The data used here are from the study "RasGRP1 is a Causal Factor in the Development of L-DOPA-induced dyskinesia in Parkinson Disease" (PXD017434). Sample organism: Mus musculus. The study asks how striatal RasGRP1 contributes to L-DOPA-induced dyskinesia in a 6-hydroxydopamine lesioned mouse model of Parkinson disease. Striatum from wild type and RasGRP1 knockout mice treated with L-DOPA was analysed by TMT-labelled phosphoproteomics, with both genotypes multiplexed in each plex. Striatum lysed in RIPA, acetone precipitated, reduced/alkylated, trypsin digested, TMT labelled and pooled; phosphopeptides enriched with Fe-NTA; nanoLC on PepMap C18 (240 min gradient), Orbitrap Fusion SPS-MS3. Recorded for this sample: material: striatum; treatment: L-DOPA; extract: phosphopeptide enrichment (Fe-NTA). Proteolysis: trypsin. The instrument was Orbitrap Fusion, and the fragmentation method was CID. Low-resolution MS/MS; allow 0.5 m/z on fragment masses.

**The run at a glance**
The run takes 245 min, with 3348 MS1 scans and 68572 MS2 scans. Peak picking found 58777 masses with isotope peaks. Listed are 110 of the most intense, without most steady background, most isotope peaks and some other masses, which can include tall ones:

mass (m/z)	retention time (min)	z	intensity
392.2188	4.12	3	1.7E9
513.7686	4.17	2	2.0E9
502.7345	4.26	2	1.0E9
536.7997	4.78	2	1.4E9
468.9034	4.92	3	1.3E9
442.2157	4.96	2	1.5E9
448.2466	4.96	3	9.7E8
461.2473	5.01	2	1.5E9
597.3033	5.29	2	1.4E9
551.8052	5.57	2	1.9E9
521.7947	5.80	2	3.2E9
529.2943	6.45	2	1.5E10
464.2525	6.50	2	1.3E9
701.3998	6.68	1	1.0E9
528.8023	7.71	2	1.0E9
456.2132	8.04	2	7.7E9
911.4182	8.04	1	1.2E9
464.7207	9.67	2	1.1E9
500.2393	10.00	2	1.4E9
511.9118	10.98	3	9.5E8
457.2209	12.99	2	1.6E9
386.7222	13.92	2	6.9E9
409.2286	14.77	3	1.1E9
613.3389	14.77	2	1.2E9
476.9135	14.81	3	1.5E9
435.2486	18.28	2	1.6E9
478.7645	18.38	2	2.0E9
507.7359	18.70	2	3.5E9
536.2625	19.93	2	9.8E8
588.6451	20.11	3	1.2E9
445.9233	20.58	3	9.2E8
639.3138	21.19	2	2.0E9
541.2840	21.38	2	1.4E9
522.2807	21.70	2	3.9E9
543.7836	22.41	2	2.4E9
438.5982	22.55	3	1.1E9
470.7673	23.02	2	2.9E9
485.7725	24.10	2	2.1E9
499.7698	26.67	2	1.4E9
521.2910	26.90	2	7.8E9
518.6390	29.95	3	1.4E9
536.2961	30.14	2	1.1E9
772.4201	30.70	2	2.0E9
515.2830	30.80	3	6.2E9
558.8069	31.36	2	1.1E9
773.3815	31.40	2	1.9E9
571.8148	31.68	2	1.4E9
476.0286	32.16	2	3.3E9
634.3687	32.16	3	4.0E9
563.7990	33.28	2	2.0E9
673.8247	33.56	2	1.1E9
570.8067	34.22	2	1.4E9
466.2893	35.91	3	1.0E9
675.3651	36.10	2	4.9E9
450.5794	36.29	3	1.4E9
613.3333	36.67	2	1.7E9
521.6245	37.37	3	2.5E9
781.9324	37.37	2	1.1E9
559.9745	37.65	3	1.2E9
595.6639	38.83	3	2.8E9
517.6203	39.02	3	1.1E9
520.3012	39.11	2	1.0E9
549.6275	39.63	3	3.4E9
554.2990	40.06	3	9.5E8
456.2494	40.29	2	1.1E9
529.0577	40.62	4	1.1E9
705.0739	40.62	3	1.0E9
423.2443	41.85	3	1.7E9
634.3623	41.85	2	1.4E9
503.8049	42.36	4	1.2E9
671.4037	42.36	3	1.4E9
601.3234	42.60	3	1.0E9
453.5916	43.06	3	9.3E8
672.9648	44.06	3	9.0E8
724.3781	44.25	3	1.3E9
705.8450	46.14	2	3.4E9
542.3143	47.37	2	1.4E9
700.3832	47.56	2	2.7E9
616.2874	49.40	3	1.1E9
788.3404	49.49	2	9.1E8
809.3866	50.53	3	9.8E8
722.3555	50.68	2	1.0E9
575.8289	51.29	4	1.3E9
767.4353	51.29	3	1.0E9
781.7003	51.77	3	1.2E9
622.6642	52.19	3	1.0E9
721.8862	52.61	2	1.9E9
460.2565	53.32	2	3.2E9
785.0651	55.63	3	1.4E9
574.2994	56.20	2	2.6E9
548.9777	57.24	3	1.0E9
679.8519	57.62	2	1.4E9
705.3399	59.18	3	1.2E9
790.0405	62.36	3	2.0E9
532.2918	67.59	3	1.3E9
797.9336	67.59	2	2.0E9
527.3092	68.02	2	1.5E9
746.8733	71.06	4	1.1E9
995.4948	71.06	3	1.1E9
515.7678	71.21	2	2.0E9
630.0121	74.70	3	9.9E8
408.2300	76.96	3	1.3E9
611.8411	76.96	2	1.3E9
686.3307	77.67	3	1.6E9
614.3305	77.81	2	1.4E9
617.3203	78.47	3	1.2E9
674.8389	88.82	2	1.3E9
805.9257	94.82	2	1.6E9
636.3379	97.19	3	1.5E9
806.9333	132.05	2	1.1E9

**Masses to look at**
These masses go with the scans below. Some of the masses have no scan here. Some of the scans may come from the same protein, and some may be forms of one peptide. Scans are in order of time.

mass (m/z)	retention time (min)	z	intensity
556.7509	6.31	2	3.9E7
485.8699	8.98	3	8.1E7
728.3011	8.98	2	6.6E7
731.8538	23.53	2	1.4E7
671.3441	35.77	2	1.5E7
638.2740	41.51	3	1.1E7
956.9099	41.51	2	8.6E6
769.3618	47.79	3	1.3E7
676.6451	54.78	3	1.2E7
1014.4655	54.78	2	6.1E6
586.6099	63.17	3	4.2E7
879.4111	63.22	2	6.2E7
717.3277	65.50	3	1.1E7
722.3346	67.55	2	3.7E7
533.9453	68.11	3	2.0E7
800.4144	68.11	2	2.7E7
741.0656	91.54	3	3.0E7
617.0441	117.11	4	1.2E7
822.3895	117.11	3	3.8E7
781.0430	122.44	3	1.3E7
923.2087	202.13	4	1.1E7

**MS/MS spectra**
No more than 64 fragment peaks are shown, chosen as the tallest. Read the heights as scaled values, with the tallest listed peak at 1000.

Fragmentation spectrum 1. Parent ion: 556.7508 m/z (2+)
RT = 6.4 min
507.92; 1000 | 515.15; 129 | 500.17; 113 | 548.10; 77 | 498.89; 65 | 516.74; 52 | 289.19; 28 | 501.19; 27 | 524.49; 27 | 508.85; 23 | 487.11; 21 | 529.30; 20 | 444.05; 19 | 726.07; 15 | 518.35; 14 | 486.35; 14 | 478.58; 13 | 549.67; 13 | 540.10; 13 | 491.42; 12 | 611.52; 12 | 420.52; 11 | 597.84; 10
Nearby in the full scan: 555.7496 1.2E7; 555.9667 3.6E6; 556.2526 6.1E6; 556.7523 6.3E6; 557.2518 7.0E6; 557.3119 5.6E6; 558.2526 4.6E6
Assignments: none
Sequence: no confident match

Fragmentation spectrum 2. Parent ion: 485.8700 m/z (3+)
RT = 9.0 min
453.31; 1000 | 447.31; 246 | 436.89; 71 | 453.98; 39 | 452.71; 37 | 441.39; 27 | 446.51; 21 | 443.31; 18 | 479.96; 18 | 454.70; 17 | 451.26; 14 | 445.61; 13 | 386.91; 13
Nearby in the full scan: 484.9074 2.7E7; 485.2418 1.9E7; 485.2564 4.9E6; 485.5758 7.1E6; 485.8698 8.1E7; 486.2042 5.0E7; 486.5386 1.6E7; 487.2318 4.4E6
Assignments:
precursor-H3PO4+++	453.31
Sequence: (tmt)-ASS(ph)EEEDHSR
Certainty: 30%
Other possibilities: (tmt)-AS(ph)SEEEDHSR (prob. 25%); (tmt)-ASSEEEDHS(ph)R (prob. 5%)
Source protein: 480-kDa ankyrinG (Ank3, W6PPR4), if the peptide is right

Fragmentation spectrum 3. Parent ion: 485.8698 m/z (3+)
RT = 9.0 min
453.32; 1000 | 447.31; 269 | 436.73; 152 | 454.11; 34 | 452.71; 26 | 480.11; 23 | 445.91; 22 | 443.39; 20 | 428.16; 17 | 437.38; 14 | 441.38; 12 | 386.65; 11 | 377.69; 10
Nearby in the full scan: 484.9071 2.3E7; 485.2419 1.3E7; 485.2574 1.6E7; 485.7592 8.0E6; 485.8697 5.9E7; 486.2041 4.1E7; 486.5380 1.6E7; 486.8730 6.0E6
Assignments:
precursor-H3PO4+++	453.32
Sequence: (tmt)-AS(ph)SEEEDHSR
Certainty: 25%
Other possibilities: (tmt)-ASS(ph)EEEDHSR (prob. 25%); (tmt)-ASSEEEDHS(ph)R (prob. 10%)
Source protein: 480-kDa ankyrinG (Ank3, W6PPR4), if the peptide is right

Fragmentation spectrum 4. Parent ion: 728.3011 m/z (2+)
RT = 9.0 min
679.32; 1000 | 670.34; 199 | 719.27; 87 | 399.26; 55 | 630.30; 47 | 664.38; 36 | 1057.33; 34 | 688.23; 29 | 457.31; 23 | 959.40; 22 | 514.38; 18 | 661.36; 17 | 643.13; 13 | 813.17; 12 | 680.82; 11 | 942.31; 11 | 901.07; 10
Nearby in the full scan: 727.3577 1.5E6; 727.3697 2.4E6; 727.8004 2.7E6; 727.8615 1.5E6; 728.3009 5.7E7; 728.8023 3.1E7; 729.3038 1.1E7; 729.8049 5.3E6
Assignments:
y3+	399.26
b3-H3PO4+	457.31
precursor-H3PO4++	679.32
precursor-H2O++	719.27
b5+	813.17
b6+	942.31
b7-H3PO4+	959.40
Sequence: (tmt)-ASS(ph)EEEDHSR
Certainty: 55%
Other possibilities: (tmt)-AS(ph)SEEEDHSR (prob. 35%)
Source protein: 480-kDa ankyrinG (Ank3, W6PPR4)

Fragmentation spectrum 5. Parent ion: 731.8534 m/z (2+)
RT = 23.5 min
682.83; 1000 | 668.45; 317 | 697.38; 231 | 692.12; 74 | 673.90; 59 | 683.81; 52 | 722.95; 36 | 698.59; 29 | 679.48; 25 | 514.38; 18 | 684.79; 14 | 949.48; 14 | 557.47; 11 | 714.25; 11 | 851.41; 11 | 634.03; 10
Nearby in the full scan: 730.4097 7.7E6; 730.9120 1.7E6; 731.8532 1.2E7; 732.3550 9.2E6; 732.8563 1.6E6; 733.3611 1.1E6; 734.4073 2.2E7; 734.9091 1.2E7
Assignments:
y6+	514.38
y8+	668.45
precursor-H3PO4++	682.83
b7-H3PO4+	697.38
precursor-H2O++	722.95
b9-H3PO4+	851.41
b9+	949.48
Sequence: (tmt)-AAGGAAS(ph)PGPGGGAR
Certainty: 60%
Source protein: OTU domain-containing protein 7A (Otud7a, Q8R554), if the peptide is right

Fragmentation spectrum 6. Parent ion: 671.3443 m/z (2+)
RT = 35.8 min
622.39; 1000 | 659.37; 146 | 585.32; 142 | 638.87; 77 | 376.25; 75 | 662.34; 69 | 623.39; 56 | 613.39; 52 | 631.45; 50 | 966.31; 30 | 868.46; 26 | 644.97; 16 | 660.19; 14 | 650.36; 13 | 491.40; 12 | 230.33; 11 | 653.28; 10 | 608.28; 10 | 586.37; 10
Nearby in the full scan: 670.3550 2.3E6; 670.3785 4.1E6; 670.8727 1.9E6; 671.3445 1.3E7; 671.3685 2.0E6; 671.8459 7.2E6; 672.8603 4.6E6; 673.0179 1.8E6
Assignments:
y1+	376.25
b5-H3PO4+	585.32
b5-H3PO4+ isotope	586.37
precursor-H3PO4++	622.39
y4+	659.37
y4+ isotope	660.19
precursor-H2O++	662.34
b8-H3PO4+	868.46
b8+	966.31
Sequence: (tmt)-ASGAS(ph)PADK(tmt)
Certainty: 85%
Other possibilities: (tmt)-AS(ph)GASPADK(tmt) (prob. 5%)
Source protein: OTU domain-containing protein 7A (Otud7a, Q8R554)

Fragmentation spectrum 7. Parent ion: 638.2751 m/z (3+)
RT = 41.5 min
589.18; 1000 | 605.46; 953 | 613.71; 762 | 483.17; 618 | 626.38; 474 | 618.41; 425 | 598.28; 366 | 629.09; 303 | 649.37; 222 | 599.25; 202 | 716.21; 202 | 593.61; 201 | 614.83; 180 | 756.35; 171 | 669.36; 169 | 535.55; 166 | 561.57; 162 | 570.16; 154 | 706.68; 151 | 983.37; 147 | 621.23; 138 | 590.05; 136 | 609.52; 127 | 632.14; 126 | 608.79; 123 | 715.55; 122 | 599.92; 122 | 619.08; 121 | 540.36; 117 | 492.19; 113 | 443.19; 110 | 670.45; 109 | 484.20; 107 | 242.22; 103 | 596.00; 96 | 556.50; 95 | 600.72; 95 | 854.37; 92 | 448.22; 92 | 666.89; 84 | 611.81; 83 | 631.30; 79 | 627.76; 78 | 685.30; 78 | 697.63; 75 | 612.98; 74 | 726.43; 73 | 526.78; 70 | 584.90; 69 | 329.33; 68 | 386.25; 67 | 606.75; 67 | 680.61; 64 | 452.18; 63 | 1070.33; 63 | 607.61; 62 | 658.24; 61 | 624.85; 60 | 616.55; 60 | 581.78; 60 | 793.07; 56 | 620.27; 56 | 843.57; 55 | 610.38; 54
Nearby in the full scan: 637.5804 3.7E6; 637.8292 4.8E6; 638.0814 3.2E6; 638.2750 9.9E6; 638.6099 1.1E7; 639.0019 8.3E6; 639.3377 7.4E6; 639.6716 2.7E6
Assignments:
y5++	242.22
y3+	329.33
y4+	386.25
y5+	483.17
y5+ isotope	484.20
b8-H2O++	526.78
b8++	535.55
y6+	598.28
precursor-H3PO4+++	605.46
b11-H3PO4++	609.52
b10-H2O++	613.71
y13-H2O++	621.23
b11-H2O++	649.37
b11++	658.24
b12-H3PO4++	666.89
y7+	669.36
b5-H3PO4+	685.30
y8+ or b6-H3PO4+	756.35
b6+	854.37
b7+	983.37
b8+	1070.33
Sequence: (tmt)-EAGS(ph)EAESSSADPGPGR
Certainty: 98%
Source protein: Ribosomal RNA processing protein 1 homolog A (Rrp1, P56183)

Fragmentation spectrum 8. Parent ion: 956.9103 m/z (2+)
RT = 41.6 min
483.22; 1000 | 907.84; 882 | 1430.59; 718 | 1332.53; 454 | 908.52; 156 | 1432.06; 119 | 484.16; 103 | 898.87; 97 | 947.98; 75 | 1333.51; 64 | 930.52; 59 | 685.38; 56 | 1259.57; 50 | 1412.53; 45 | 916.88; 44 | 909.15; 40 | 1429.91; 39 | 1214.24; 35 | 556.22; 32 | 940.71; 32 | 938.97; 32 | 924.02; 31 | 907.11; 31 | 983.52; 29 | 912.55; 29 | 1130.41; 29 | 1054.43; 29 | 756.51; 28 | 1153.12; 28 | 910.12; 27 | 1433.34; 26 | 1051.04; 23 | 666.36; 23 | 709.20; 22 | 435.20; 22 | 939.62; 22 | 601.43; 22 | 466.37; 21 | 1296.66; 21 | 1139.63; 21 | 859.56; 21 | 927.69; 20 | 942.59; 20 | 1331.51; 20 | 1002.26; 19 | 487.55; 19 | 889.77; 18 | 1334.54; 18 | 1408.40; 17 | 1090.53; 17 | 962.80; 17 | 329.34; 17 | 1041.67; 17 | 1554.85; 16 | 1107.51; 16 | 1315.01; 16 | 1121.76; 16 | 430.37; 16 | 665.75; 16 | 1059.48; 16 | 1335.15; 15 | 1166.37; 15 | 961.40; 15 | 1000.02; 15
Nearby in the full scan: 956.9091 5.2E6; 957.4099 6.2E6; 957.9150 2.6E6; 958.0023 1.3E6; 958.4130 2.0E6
Assignments:
y5+	483.22
y5+ isotope	484.16
b4-H3PO4+	556.22
b5-H3PO4+	685.38
precursor-H3PO4++	907.84
y10-H2O+	912.55
y10+	930.52
precursor-H2O++	947.98
b7+	983.52
b9-H3PO4+	1059.48
y12+	1130.41
b9-H2O+	1139.63
y13+	1259.57
b12-H3PO4+	1332.53
b12-H3PO4+ isotope	1333.51
b12-H2O+	1412.53
b12+	1430.59
Sequence: (tmt)-EAGS(ph)EAESSSADPGPGR
Certainty: 99%
Source protein: Ribosomal RNA processing protein 1 homolog A (Rrp1, P56183)

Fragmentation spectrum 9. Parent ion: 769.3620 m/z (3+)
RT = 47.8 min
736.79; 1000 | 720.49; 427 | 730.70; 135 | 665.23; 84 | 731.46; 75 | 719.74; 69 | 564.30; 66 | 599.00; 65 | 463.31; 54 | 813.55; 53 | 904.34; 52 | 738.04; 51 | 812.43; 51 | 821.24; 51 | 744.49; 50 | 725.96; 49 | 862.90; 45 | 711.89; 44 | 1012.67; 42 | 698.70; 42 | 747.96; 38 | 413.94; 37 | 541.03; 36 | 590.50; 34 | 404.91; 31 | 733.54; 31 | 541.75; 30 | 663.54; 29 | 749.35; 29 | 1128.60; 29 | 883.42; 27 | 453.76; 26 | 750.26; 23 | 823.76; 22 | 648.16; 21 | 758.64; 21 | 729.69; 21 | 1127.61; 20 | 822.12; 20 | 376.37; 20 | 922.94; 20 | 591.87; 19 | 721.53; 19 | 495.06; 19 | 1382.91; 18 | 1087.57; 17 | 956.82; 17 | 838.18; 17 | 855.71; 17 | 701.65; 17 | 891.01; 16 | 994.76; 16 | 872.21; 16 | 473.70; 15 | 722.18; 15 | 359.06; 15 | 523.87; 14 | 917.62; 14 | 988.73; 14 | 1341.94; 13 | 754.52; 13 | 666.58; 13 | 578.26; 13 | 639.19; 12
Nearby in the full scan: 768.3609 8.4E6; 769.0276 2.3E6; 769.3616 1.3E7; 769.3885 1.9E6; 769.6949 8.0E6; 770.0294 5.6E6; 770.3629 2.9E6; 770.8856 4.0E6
Assignments:
b5-H3PO4++	404.91
b5++	453.76
y2+	463.31
b8-H3PO4++	541.75
b9-H3PO4++	599.00
b10-H3PO4++	663.54
y10++ or y4+	665.23
b11-H3PO4++	698.70
precursor-H3PO4+++	736.79
b11++	747.96
y12-H2O++	749.35
y5+	812.43
b12++	821.24
b13-H2O++	862.90
y6+	883.42
y8+	1127.61
Sequence: (tmt)-RTHS(ph)DASDDEAFTTSK(tmt)
Certainty: 55%
Other possibilities: (tmt)-RT(ph)HSDASDDEAFTTSK(tmt) (prob. 20%); (tmt)-RTHSDAS(ph)DDEAFTTSK(tmt) (prob. 20%)
Source protein: Rho GTPase-activating protein 5 (Arhgap5, P97393)

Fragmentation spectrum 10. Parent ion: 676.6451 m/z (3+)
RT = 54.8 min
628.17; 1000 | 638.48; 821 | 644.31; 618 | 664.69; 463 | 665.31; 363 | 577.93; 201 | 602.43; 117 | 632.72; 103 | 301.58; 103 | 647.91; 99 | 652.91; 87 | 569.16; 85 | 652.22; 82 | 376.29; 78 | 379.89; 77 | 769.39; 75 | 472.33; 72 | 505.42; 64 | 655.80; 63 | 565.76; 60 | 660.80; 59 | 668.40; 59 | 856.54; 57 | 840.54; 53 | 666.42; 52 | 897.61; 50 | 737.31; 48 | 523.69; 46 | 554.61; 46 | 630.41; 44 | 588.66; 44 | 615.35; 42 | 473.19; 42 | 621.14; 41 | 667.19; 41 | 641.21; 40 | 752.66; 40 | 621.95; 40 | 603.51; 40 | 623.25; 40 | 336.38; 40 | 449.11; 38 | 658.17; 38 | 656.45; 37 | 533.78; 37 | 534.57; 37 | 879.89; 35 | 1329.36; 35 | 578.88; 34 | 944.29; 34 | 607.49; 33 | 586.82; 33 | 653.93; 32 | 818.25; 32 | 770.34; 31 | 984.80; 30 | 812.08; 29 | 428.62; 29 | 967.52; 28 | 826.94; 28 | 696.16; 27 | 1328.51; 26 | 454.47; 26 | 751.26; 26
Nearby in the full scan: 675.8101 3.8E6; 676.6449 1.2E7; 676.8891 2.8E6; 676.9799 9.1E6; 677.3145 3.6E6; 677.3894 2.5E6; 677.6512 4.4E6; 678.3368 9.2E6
Assignments:
y3++	301.58
y4-H3PO4++	336.38
y1+	376.29
y5-H3PO4++	379.89
y2+	505.42
b9-H2O++	577.93
b9++	586.82
y3+	602.43
y3+ isotope	603.51
b10++	630.41
precursor-H3PO4+++	644.31
b11-H3PO4++ or y10-H2O++	664.69
y11-H3PO4++	668.40
y4+	769.39
y4+ isotope	770.34
b13++	826.94
y5+	856.54
b6+	897.61
Sequence: (tmt)-DYSSQSSTSSS(ph)PEK(tmt)
Certainty: 98%
Source protein: 480-kDa ankyrinG (Ank3, W6PPR4)

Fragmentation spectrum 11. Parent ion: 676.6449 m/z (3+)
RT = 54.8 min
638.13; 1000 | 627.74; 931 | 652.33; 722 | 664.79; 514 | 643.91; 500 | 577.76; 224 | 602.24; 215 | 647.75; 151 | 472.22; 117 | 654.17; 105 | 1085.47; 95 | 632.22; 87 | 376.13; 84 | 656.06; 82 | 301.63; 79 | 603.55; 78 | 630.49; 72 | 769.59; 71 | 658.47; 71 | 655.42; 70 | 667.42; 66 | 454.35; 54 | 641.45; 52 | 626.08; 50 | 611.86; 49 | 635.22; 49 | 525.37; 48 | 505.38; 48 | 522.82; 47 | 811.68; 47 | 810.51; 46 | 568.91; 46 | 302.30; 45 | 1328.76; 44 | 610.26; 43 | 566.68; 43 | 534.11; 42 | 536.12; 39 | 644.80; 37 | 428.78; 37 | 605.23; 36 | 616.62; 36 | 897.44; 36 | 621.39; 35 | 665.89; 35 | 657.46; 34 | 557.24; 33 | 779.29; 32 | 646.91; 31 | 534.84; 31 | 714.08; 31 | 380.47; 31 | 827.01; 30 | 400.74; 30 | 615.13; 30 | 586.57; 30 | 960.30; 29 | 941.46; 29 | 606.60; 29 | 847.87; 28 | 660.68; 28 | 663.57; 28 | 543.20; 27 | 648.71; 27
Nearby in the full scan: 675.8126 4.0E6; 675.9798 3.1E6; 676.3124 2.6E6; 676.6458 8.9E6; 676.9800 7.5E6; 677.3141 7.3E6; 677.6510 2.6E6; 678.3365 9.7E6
The same precursor as scan 10 and at about the same time. The peaks in common include scan 10's b6+, y1+, y2+ and y3+.
Assignments:
y1+	376.13
y6++	472.22
y2+	505.38
y7++	522.82
b8++	543.20
b9-H2O++	577.76
y3+	602.24
precursor-H3PO4+++	643.91
a4+	654.17
b11-H3PO4++ or y10-H2O++	664.79
b5+	810.51
b6+	897.44
b8+	1085.47
Sequence: (tmt)-DYSSQSSTSSS(ph)PEK(tmt)
Certainty: 85%
Other possibilities: (tmt)-DYSSQSSTSS(ph)SPEK(tmt) (prob. 10%)
Source protein: 480-kDa ankyrinG (Ank3, W6PPR4)

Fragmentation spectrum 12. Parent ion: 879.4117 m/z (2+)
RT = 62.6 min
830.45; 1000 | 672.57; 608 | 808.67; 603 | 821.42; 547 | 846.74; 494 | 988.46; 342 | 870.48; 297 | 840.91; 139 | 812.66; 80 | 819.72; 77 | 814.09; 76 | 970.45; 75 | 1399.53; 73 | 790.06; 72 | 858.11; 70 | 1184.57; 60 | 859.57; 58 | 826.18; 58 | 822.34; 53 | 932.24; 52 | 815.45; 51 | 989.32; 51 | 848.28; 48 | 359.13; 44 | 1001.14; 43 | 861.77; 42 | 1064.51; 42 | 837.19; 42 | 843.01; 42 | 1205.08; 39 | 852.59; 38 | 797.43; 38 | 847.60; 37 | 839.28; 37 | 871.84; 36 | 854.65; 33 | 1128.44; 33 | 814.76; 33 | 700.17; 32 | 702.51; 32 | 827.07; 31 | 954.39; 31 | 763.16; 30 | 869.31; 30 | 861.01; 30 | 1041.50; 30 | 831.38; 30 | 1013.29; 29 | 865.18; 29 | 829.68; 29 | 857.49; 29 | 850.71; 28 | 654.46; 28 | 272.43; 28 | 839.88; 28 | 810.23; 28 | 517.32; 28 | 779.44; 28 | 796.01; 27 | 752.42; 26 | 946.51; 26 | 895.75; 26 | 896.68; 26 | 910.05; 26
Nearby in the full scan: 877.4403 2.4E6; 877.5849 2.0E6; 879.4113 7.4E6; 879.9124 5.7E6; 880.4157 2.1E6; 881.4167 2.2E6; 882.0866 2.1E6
Assignments:
y3+	359.13
b3+	517.32
y6+	672.57
precursor-H3PO4++	830.45
precursor-H2O++	870.48
y8+	954.39
b8-H3PO4+	988.46
b8-H3PO4+ isotope	989.32
y9+	1041.50
b11+	1399.53
Sequence: (tmt)-DTASLSTT(ph)PSESPR
Certainty: 40%
Other possibilities: (tmt)-DTAS(ph)LSTTPSESPR (prob. 20%); (tmt)-DTASLSTTPS(ph)ESPR (prob. 15%); (tmt)-DTASLST(ph)TPSESPR (prob. 10%)
Source protein: Gephyrin (Gphn, Q8BUV3), if the peptide is right

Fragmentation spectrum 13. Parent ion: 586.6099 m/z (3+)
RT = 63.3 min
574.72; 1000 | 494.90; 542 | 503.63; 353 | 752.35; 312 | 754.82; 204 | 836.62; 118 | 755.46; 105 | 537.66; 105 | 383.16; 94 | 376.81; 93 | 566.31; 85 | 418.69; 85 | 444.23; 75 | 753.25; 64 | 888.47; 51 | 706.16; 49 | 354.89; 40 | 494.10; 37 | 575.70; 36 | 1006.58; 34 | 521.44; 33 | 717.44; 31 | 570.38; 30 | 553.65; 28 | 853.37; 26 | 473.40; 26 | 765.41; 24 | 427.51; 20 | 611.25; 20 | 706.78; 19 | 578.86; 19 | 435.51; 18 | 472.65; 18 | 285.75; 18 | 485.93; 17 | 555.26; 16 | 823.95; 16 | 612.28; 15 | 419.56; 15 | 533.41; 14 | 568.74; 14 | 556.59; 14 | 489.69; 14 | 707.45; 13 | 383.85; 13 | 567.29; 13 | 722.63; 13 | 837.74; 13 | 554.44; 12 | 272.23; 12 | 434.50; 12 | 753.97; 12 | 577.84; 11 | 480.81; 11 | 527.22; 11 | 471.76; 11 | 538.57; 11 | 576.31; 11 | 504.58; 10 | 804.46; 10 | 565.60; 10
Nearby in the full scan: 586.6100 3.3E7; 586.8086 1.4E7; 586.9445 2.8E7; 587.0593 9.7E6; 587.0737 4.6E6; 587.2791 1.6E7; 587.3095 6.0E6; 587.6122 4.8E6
Assignments:
y6++	376.81
b7-H2O++	444.23
b8-H2O++	494.90
b8++	503.63
y9++	521.44
b5+	717.44
y6+	752.35
y6+ isotope	753.25
y7-H3PO4+	755.46
y7+	853.37
b8+	1006.58
Sequence: (tmt)-DTASLSTTPSES(ph)PR
Certainty: 85%
Other possibilities: (tmt)-DTASLSTTPS(ph)ESPR (prob. 15%)
Source protein: Gephyrin (Gphn, Q8BUV3)

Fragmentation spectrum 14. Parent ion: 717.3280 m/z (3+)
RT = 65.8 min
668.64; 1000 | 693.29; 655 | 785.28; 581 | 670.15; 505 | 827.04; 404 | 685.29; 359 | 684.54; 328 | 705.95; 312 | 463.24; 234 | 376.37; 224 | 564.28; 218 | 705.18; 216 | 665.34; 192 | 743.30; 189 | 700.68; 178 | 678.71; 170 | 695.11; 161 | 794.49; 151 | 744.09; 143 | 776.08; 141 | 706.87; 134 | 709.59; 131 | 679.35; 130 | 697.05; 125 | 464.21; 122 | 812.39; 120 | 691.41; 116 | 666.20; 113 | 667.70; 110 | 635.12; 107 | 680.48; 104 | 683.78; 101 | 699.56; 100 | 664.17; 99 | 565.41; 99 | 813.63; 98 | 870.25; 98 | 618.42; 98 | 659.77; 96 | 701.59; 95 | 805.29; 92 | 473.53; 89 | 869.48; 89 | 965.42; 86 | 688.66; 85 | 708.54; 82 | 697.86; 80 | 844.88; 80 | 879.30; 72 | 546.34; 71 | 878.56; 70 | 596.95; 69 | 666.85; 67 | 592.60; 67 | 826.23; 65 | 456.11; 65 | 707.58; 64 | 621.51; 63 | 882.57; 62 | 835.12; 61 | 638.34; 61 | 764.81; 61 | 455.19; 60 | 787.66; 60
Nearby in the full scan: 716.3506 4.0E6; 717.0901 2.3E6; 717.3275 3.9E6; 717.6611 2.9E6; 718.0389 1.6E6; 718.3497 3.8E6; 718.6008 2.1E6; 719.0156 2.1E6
Assignments:
y1+	376.37
y2+	463.24
y3-H2O+	546.34
y3+ or y8++	564.28
b3+	635.12
y4+ or y10++	665.34
b10++	670.15
precursor-H3PO4+++	684.54
y11++	700.68
b11++	743.30
y5+	812.39
Sequence: (tmt)-THS(ph)DASDDEAFTTSK(tmt)
Certainty: 55%
Other possibilities: (tmt)-THSDAS(ph)DDEAFTTSK(tmt) (prob. 30%); (tmt)-T(ph)HSDASDDEAFTTSK(tmt) (prob. 15%)
Source protein: Rho GTPase-activating protein 5 (Arhgap5, P97393)

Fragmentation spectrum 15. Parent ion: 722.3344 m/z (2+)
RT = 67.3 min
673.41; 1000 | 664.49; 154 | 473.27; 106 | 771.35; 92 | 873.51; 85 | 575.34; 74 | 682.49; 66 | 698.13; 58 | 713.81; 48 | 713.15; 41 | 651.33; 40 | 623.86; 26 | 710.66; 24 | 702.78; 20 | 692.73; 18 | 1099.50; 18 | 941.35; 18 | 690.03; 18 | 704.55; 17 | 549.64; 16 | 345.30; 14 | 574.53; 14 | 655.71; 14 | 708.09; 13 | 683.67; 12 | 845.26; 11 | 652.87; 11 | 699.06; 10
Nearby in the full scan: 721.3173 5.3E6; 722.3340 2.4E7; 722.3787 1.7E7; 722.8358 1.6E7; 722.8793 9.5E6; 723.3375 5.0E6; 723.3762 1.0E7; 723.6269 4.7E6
Assignments:
b3-H3PO4+	575.34
precursor-H3PO4++	673.41
precursor-H2O++	713.15
y6+	771.35
Sequence: (tmt)-EFS(ph)PSFQHR
Certainty: 60%
Source protein: Junctophilin-3 (Jph3, Q9ET77), if the peptide is right

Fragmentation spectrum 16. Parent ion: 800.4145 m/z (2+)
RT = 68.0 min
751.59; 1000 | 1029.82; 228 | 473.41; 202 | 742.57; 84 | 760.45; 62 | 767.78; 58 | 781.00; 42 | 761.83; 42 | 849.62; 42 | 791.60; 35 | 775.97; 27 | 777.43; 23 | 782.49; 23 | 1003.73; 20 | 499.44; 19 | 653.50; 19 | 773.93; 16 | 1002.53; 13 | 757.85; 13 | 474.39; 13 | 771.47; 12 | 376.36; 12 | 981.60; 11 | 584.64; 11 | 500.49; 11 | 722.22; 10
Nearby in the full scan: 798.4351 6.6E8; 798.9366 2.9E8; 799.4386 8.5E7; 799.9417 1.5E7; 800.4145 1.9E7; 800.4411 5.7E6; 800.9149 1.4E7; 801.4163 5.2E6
Assignments:
y1+	376.36
y2+	473.41
y2+ isotope	474.39
y4-H3PO4+	653.50
precursor-H2O++	791.60
b6+	849.62
b8-H3PO4+	1029.82
Sequence: (tmt)-LSTASC(cam)PT(ph)PK(tmt)
Certainty: 85%
Source protein: Gephyrin (Gphn, Q8BUV3)

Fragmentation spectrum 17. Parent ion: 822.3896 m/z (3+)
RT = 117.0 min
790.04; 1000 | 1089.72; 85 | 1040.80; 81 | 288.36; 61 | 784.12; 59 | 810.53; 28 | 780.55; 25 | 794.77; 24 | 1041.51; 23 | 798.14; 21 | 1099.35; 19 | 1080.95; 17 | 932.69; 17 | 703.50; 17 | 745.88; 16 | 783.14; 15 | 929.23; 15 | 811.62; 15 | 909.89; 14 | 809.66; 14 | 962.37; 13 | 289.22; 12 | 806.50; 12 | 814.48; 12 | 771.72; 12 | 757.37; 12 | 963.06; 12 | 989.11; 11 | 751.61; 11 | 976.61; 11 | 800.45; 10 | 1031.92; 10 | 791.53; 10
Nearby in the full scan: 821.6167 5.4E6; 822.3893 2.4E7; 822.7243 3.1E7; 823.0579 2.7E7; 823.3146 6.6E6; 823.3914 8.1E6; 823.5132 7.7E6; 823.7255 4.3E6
Assignments:
y2+	288.36
precursor-H3PO4+++	790.04
b16-H3PO4++	1040.80
b16++	1089.72
Sequence: (tmt)-LLSQHS(ph)VEYHDDELSDLR
Certainty: 60%
Other possibilities: (tmt)-LLS(ph)QHSVEYHDDELSDLR (prob. 25%)
Source protein: 480-kDa ankyrinG (Ank3, W6PPR4)

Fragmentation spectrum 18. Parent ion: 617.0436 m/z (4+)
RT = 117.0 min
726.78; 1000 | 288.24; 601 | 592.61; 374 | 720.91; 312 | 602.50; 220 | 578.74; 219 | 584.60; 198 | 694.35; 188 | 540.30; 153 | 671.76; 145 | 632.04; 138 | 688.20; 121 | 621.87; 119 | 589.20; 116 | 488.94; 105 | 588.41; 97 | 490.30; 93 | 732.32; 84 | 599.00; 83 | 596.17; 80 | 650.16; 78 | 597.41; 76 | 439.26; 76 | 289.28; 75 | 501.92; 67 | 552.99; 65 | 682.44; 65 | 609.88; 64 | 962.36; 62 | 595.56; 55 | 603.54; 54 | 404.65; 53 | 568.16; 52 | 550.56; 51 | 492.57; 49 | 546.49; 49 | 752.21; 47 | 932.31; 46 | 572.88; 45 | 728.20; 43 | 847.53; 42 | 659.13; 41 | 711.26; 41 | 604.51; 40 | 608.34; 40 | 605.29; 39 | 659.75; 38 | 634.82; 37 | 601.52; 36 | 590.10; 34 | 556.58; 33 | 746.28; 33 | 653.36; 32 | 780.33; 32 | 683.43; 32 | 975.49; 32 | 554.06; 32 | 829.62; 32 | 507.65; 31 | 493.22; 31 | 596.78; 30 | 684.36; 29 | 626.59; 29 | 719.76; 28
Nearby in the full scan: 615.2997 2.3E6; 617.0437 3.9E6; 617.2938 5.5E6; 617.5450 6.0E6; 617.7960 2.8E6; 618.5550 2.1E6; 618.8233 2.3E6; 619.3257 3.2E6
Assignments:
y2+	288.24
b7-H3PO4++	488.94
y4+	490.30
b11+++	540.30
b12+++	578.74
b13-H3PO4+++	589.20
precursor-H3PO4++++	592.61
y14+++	599.00
b8++	602.50
b13+++	621.87
y10++	632.04
b9-H3PO4++	634.82
b16-H3PO4+++	694.35
b16+++	726.78
y6+	732.32
y7+	847.53
b6+	975.49
Sequence: (tmt)-LLSQHS(ph)VEYHDDELSDLR
Certainty: 95%
Source protein: 480-kDa ankyrinG (Ank3, W6PPR4)

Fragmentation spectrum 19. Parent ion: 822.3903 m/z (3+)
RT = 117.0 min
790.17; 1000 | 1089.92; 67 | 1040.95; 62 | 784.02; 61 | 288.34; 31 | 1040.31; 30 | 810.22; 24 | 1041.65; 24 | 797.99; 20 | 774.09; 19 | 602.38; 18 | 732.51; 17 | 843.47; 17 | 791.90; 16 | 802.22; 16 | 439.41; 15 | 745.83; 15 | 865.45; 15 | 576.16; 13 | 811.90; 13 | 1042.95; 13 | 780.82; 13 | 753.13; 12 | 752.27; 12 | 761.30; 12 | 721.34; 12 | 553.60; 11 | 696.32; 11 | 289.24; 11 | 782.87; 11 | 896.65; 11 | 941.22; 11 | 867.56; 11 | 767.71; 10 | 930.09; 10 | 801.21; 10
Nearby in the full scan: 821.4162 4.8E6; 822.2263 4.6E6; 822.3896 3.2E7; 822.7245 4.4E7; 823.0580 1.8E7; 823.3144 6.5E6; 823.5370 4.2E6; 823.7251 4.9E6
Assignments:
y2+	288.34
precursor-H3PO4+++	790.17
b11++	810.22
b16-H3PO4++	1040.95
b16++	1089.92
Sequence: (tmt)-LLSQHS(ph)VEYHDDELSDLR
Certainty: 55%
Other possibilities: (tmt)-LLS(ph)QHSVEYHDDELSDLR (prob. 30%)
Source protein: 480-kDa ankyrinG (Ank3, W6PPR4)

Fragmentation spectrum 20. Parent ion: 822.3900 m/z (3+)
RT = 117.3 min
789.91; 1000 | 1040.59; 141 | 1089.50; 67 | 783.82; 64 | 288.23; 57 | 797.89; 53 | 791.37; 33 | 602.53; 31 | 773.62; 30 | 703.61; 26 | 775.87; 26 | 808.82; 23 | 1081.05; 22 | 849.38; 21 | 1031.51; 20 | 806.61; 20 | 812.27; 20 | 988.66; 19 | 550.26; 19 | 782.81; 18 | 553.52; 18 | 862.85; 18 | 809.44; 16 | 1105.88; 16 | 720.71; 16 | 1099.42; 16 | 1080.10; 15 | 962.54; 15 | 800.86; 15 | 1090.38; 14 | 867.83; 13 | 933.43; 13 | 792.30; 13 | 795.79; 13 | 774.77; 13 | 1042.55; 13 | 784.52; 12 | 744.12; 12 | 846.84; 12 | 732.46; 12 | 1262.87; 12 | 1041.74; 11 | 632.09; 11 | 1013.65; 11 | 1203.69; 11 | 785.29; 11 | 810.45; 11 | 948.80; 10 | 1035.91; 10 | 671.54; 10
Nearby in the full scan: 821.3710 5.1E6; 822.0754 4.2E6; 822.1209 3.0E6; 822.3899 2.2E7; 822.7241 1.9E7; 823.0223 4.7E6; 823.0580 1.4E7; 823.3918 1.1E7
Assignments:
y2+	288.23
b8++	602.53
b10-H3PO4++	703.61
precursor-H3PO4+++	789.91
b5-NH3+	791.37
b5-NH3+ isotope	792.30
y14-H3PO4++	849.38
b16-H3PO4++	1040.59
b16++	1089.50
Sequence: (tmt)-LLSQHS(ph)VEYHDDELSDLR
Certainty: 95%
Source protein: 480-kDa ankyrinG (Ank3, W6PPR4)

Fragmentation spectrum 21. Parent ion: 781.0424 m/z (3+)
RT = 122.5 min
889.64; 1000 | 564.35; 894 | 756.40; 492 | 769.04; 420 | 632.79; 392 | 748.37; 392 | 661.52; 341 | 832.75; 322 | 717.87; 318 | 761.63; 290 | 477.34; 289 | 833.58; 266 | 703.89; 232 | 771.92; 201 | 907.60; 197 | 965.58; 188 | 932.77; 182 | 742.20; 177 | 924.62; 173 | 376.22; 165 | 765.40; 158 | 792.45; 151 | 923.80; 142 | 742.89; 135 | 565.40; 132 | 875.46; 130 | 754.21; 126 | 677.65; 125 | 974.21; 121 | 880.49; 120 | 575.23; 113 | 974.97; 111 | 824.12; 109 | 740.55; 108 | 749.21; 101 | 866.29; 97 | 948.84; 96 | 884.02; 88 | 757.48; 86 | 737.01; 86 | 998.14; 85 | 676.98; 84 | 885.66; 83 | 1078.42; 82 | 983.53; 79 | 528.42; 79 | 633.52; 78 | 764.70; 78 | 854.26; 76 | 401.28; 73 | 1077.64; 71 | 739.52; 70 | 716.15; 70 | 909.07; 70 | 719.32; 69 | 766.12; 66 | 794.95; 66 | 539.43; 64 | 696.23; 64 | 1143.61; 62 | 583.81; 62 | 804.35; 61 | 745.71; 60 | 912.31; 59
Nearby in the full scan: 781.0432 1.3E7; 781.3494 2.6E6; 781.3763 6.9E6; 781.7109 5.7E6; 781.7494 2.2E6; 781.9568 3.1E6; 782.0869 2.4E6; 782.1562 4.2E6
Assignments:
y1+	376.22
y2+	477.34
y8++	539.43
y3+	564.35
y3+ isotope	565.40
b7++	575.23
b8-H3PO4++	583.81
b8++	632.79
b9++	661.52
b10++	717.87
a4+	719.32
precursor-H3PO4+++	748.37
y5+	792.45
b12++	832.75
b13-H2O++	880.49
b14-H3PO4++	884.02
b13++	889.64
y6+	907.60
b14++	932.77
b15++	983.53
y8+	1077.64
Sequence: (tmt)-HNS(ph)VEC(cam)LDGLDDISTK(tmt)
Certainty: 99%
Source protein: G protein-activated inward rectifier potassium channel 1 (Kcnj3, P63250)

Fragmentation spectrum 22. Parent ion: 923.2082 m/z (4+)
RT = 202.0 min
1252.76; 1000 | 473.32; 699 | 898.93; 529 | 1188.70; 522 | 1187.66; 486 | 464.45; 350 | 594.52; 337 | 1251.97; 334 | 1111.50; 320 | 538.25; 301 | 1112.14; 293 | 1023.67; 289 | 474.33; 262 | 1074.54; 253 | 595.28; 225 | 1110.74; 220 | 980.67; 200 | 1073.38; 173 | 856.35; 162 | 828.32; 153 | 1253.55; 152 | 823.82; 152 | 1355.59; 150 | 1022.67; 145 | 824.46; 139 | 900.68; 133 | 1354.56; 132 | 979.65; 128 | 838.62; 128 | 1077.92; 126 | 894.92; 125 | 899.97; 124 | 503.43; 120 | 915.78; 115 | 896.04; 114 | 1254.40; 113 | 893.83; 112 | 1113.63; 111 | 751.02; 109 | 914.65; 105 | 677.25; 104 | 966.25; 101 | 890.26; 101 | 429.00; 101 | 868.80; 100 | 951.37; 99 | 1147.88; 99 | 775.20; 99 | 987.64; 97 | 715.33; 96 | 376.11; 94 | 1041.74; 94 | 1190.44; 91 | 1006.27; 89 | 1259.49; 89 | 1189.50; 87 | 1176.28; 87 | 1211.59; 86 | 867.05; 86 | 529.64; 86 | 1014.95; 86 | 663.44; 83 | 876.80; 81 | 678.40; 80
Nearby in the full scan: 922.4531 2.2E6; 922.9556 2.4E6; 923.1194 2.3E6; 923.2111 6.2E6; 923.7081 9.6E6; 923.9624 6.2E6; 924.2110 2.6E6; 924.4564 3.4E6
Assignments:
y1+	376.11
b7++	464.45
y2+	473.32
y2+ isotope	474.33
b9++	594.52
b6+	856.35
b15-H3PO4++	867.05
precursor-H3PO4++++	898.93
b8+	1074.54
b9+	1187.66
y20++	1251.97
Sequence: (tmt)-TPDSLIAFIPGQPS(ph)PIPEVSEESEEEEPK(tmt)
Certainty: 35%
Other possibilities: (tmt)-TPDSLIAFIPGQPSPIPEVSEES(ph)EEEEPK(tmt) (prob. 15%); (tmt)-TPDSLIAFIPGQPSPIPEVS(ph)EESEEEEPK(tmt) (prob. 5%)
Source protein: 480-kDa ankyrinG (Ank3, W6PPR4), if the peptide is right

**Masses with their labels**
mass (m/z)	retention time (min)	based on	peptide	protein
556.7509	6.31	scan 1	unassigned	-
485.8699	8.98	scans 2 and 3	(tmt)-ASS(ph)EEEDHSR (only a guess)	Ank3, if the peptide is right
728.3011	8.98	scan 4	(tmt)-ASS(ph)EEEDHSR (site uncertain)	Ank3
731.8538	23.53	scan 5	(tmt)-AAGGAAS(ph)PGPGGGAR (uncertain)	Otud7a, if the peptide is right
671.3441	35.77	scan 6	(tmt)-ASGAS(ph)PADK(tmt) (site uncertain)	Otud7a
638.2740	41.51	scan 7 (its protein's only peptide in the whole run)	(tmt)-EAGS(ph)EAESSSADPGPGR	Rrp1 (rests on one peptide)
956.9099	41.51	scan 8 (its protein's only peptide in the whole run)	(tmt)-EAGS(ph)EAESSSADPGPGR	Rrp1 (rests on one peptide)
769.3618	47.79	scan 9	(tmt)-RTHS(ph)DASDDEAFTTSK(tmt) (site uncertain)	Arhgap5
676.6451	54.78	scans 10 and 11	(tmt)-DYSSQSSTSSS(ph)PEK(tmt)	Ank3
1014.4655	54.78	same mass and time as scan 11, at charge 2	(tmt)-DYSSQSSTSSS(ph)PEK(tmt) (site uncertain)	Ank3
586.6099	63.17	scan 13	(tmt)-DTASLSTTPSES(ph)PR (site uncertain)	Gphn
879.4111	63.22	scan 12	(tmt)-DTASLSTT(ph)PSESPR (only a guess)	Gphn, if the peptide is right
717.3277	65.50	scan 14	(tmt)-THS(ph)DASDDEAFTTSK(tmt) (site uncertain)	Arhgap5
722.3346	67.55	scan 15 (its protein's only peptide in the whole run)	(tmt)-EFS(ph)PSFQHR (uncertain)	Jph3, if the peptide is right (rests on one peptide)
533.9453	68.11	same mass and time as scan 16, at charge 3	(tmt)-LSTASC(cam)PT(ph)PK(tmt)	Gphn
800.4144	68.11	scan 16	(tmt)-LSTASC(cam)PT(ph)PK(tmt)	Gphn
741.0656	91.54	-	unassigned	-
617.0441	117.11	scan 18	(tmt)-LLSQHS(ph)VEYHDDELSDLR	Ank3
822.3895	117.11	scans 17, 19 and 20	(tmt)-LLSQHS(ph)VEYHDDELSDLR	Ank3
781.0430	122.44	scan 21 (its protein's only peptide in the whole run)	(tmt)-HNS(ph)VEC(cam)LDGLDDISTK(tmt)	Kcnj3 (rests on one peptide)
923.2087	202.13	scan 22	(tmt)-TPDSLIAFIPGQPS(ph)PIPEVSEESEEEEPK(tmt) (only a guess)	Ank3, if the peptide is right

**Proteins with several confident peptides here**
- Scans 4, 10, 11, 17, 18, 19 and 20: 3 peptides of 480-kDa ankyrinG (Ank3, W6PPR4). These scans cover residues 2213-2222, 2430-2447 and 2610-2623 of its 4332 residues. Scans 2, 3 and 22 may belong here too.
- Scans 9 and 14: 2 peptides of Rho GTPase-activating protein 5 (Arhgap5, P97393). These scans cover residues 1171-1186 of its 1503 residues.
- Scans 13 and 16: 2 peptides of Gephyrin (Gphn, Q8BUV3). These scans cover residues 259-272 and 279-288 of its 769 residues. Scan 12 may belong here too.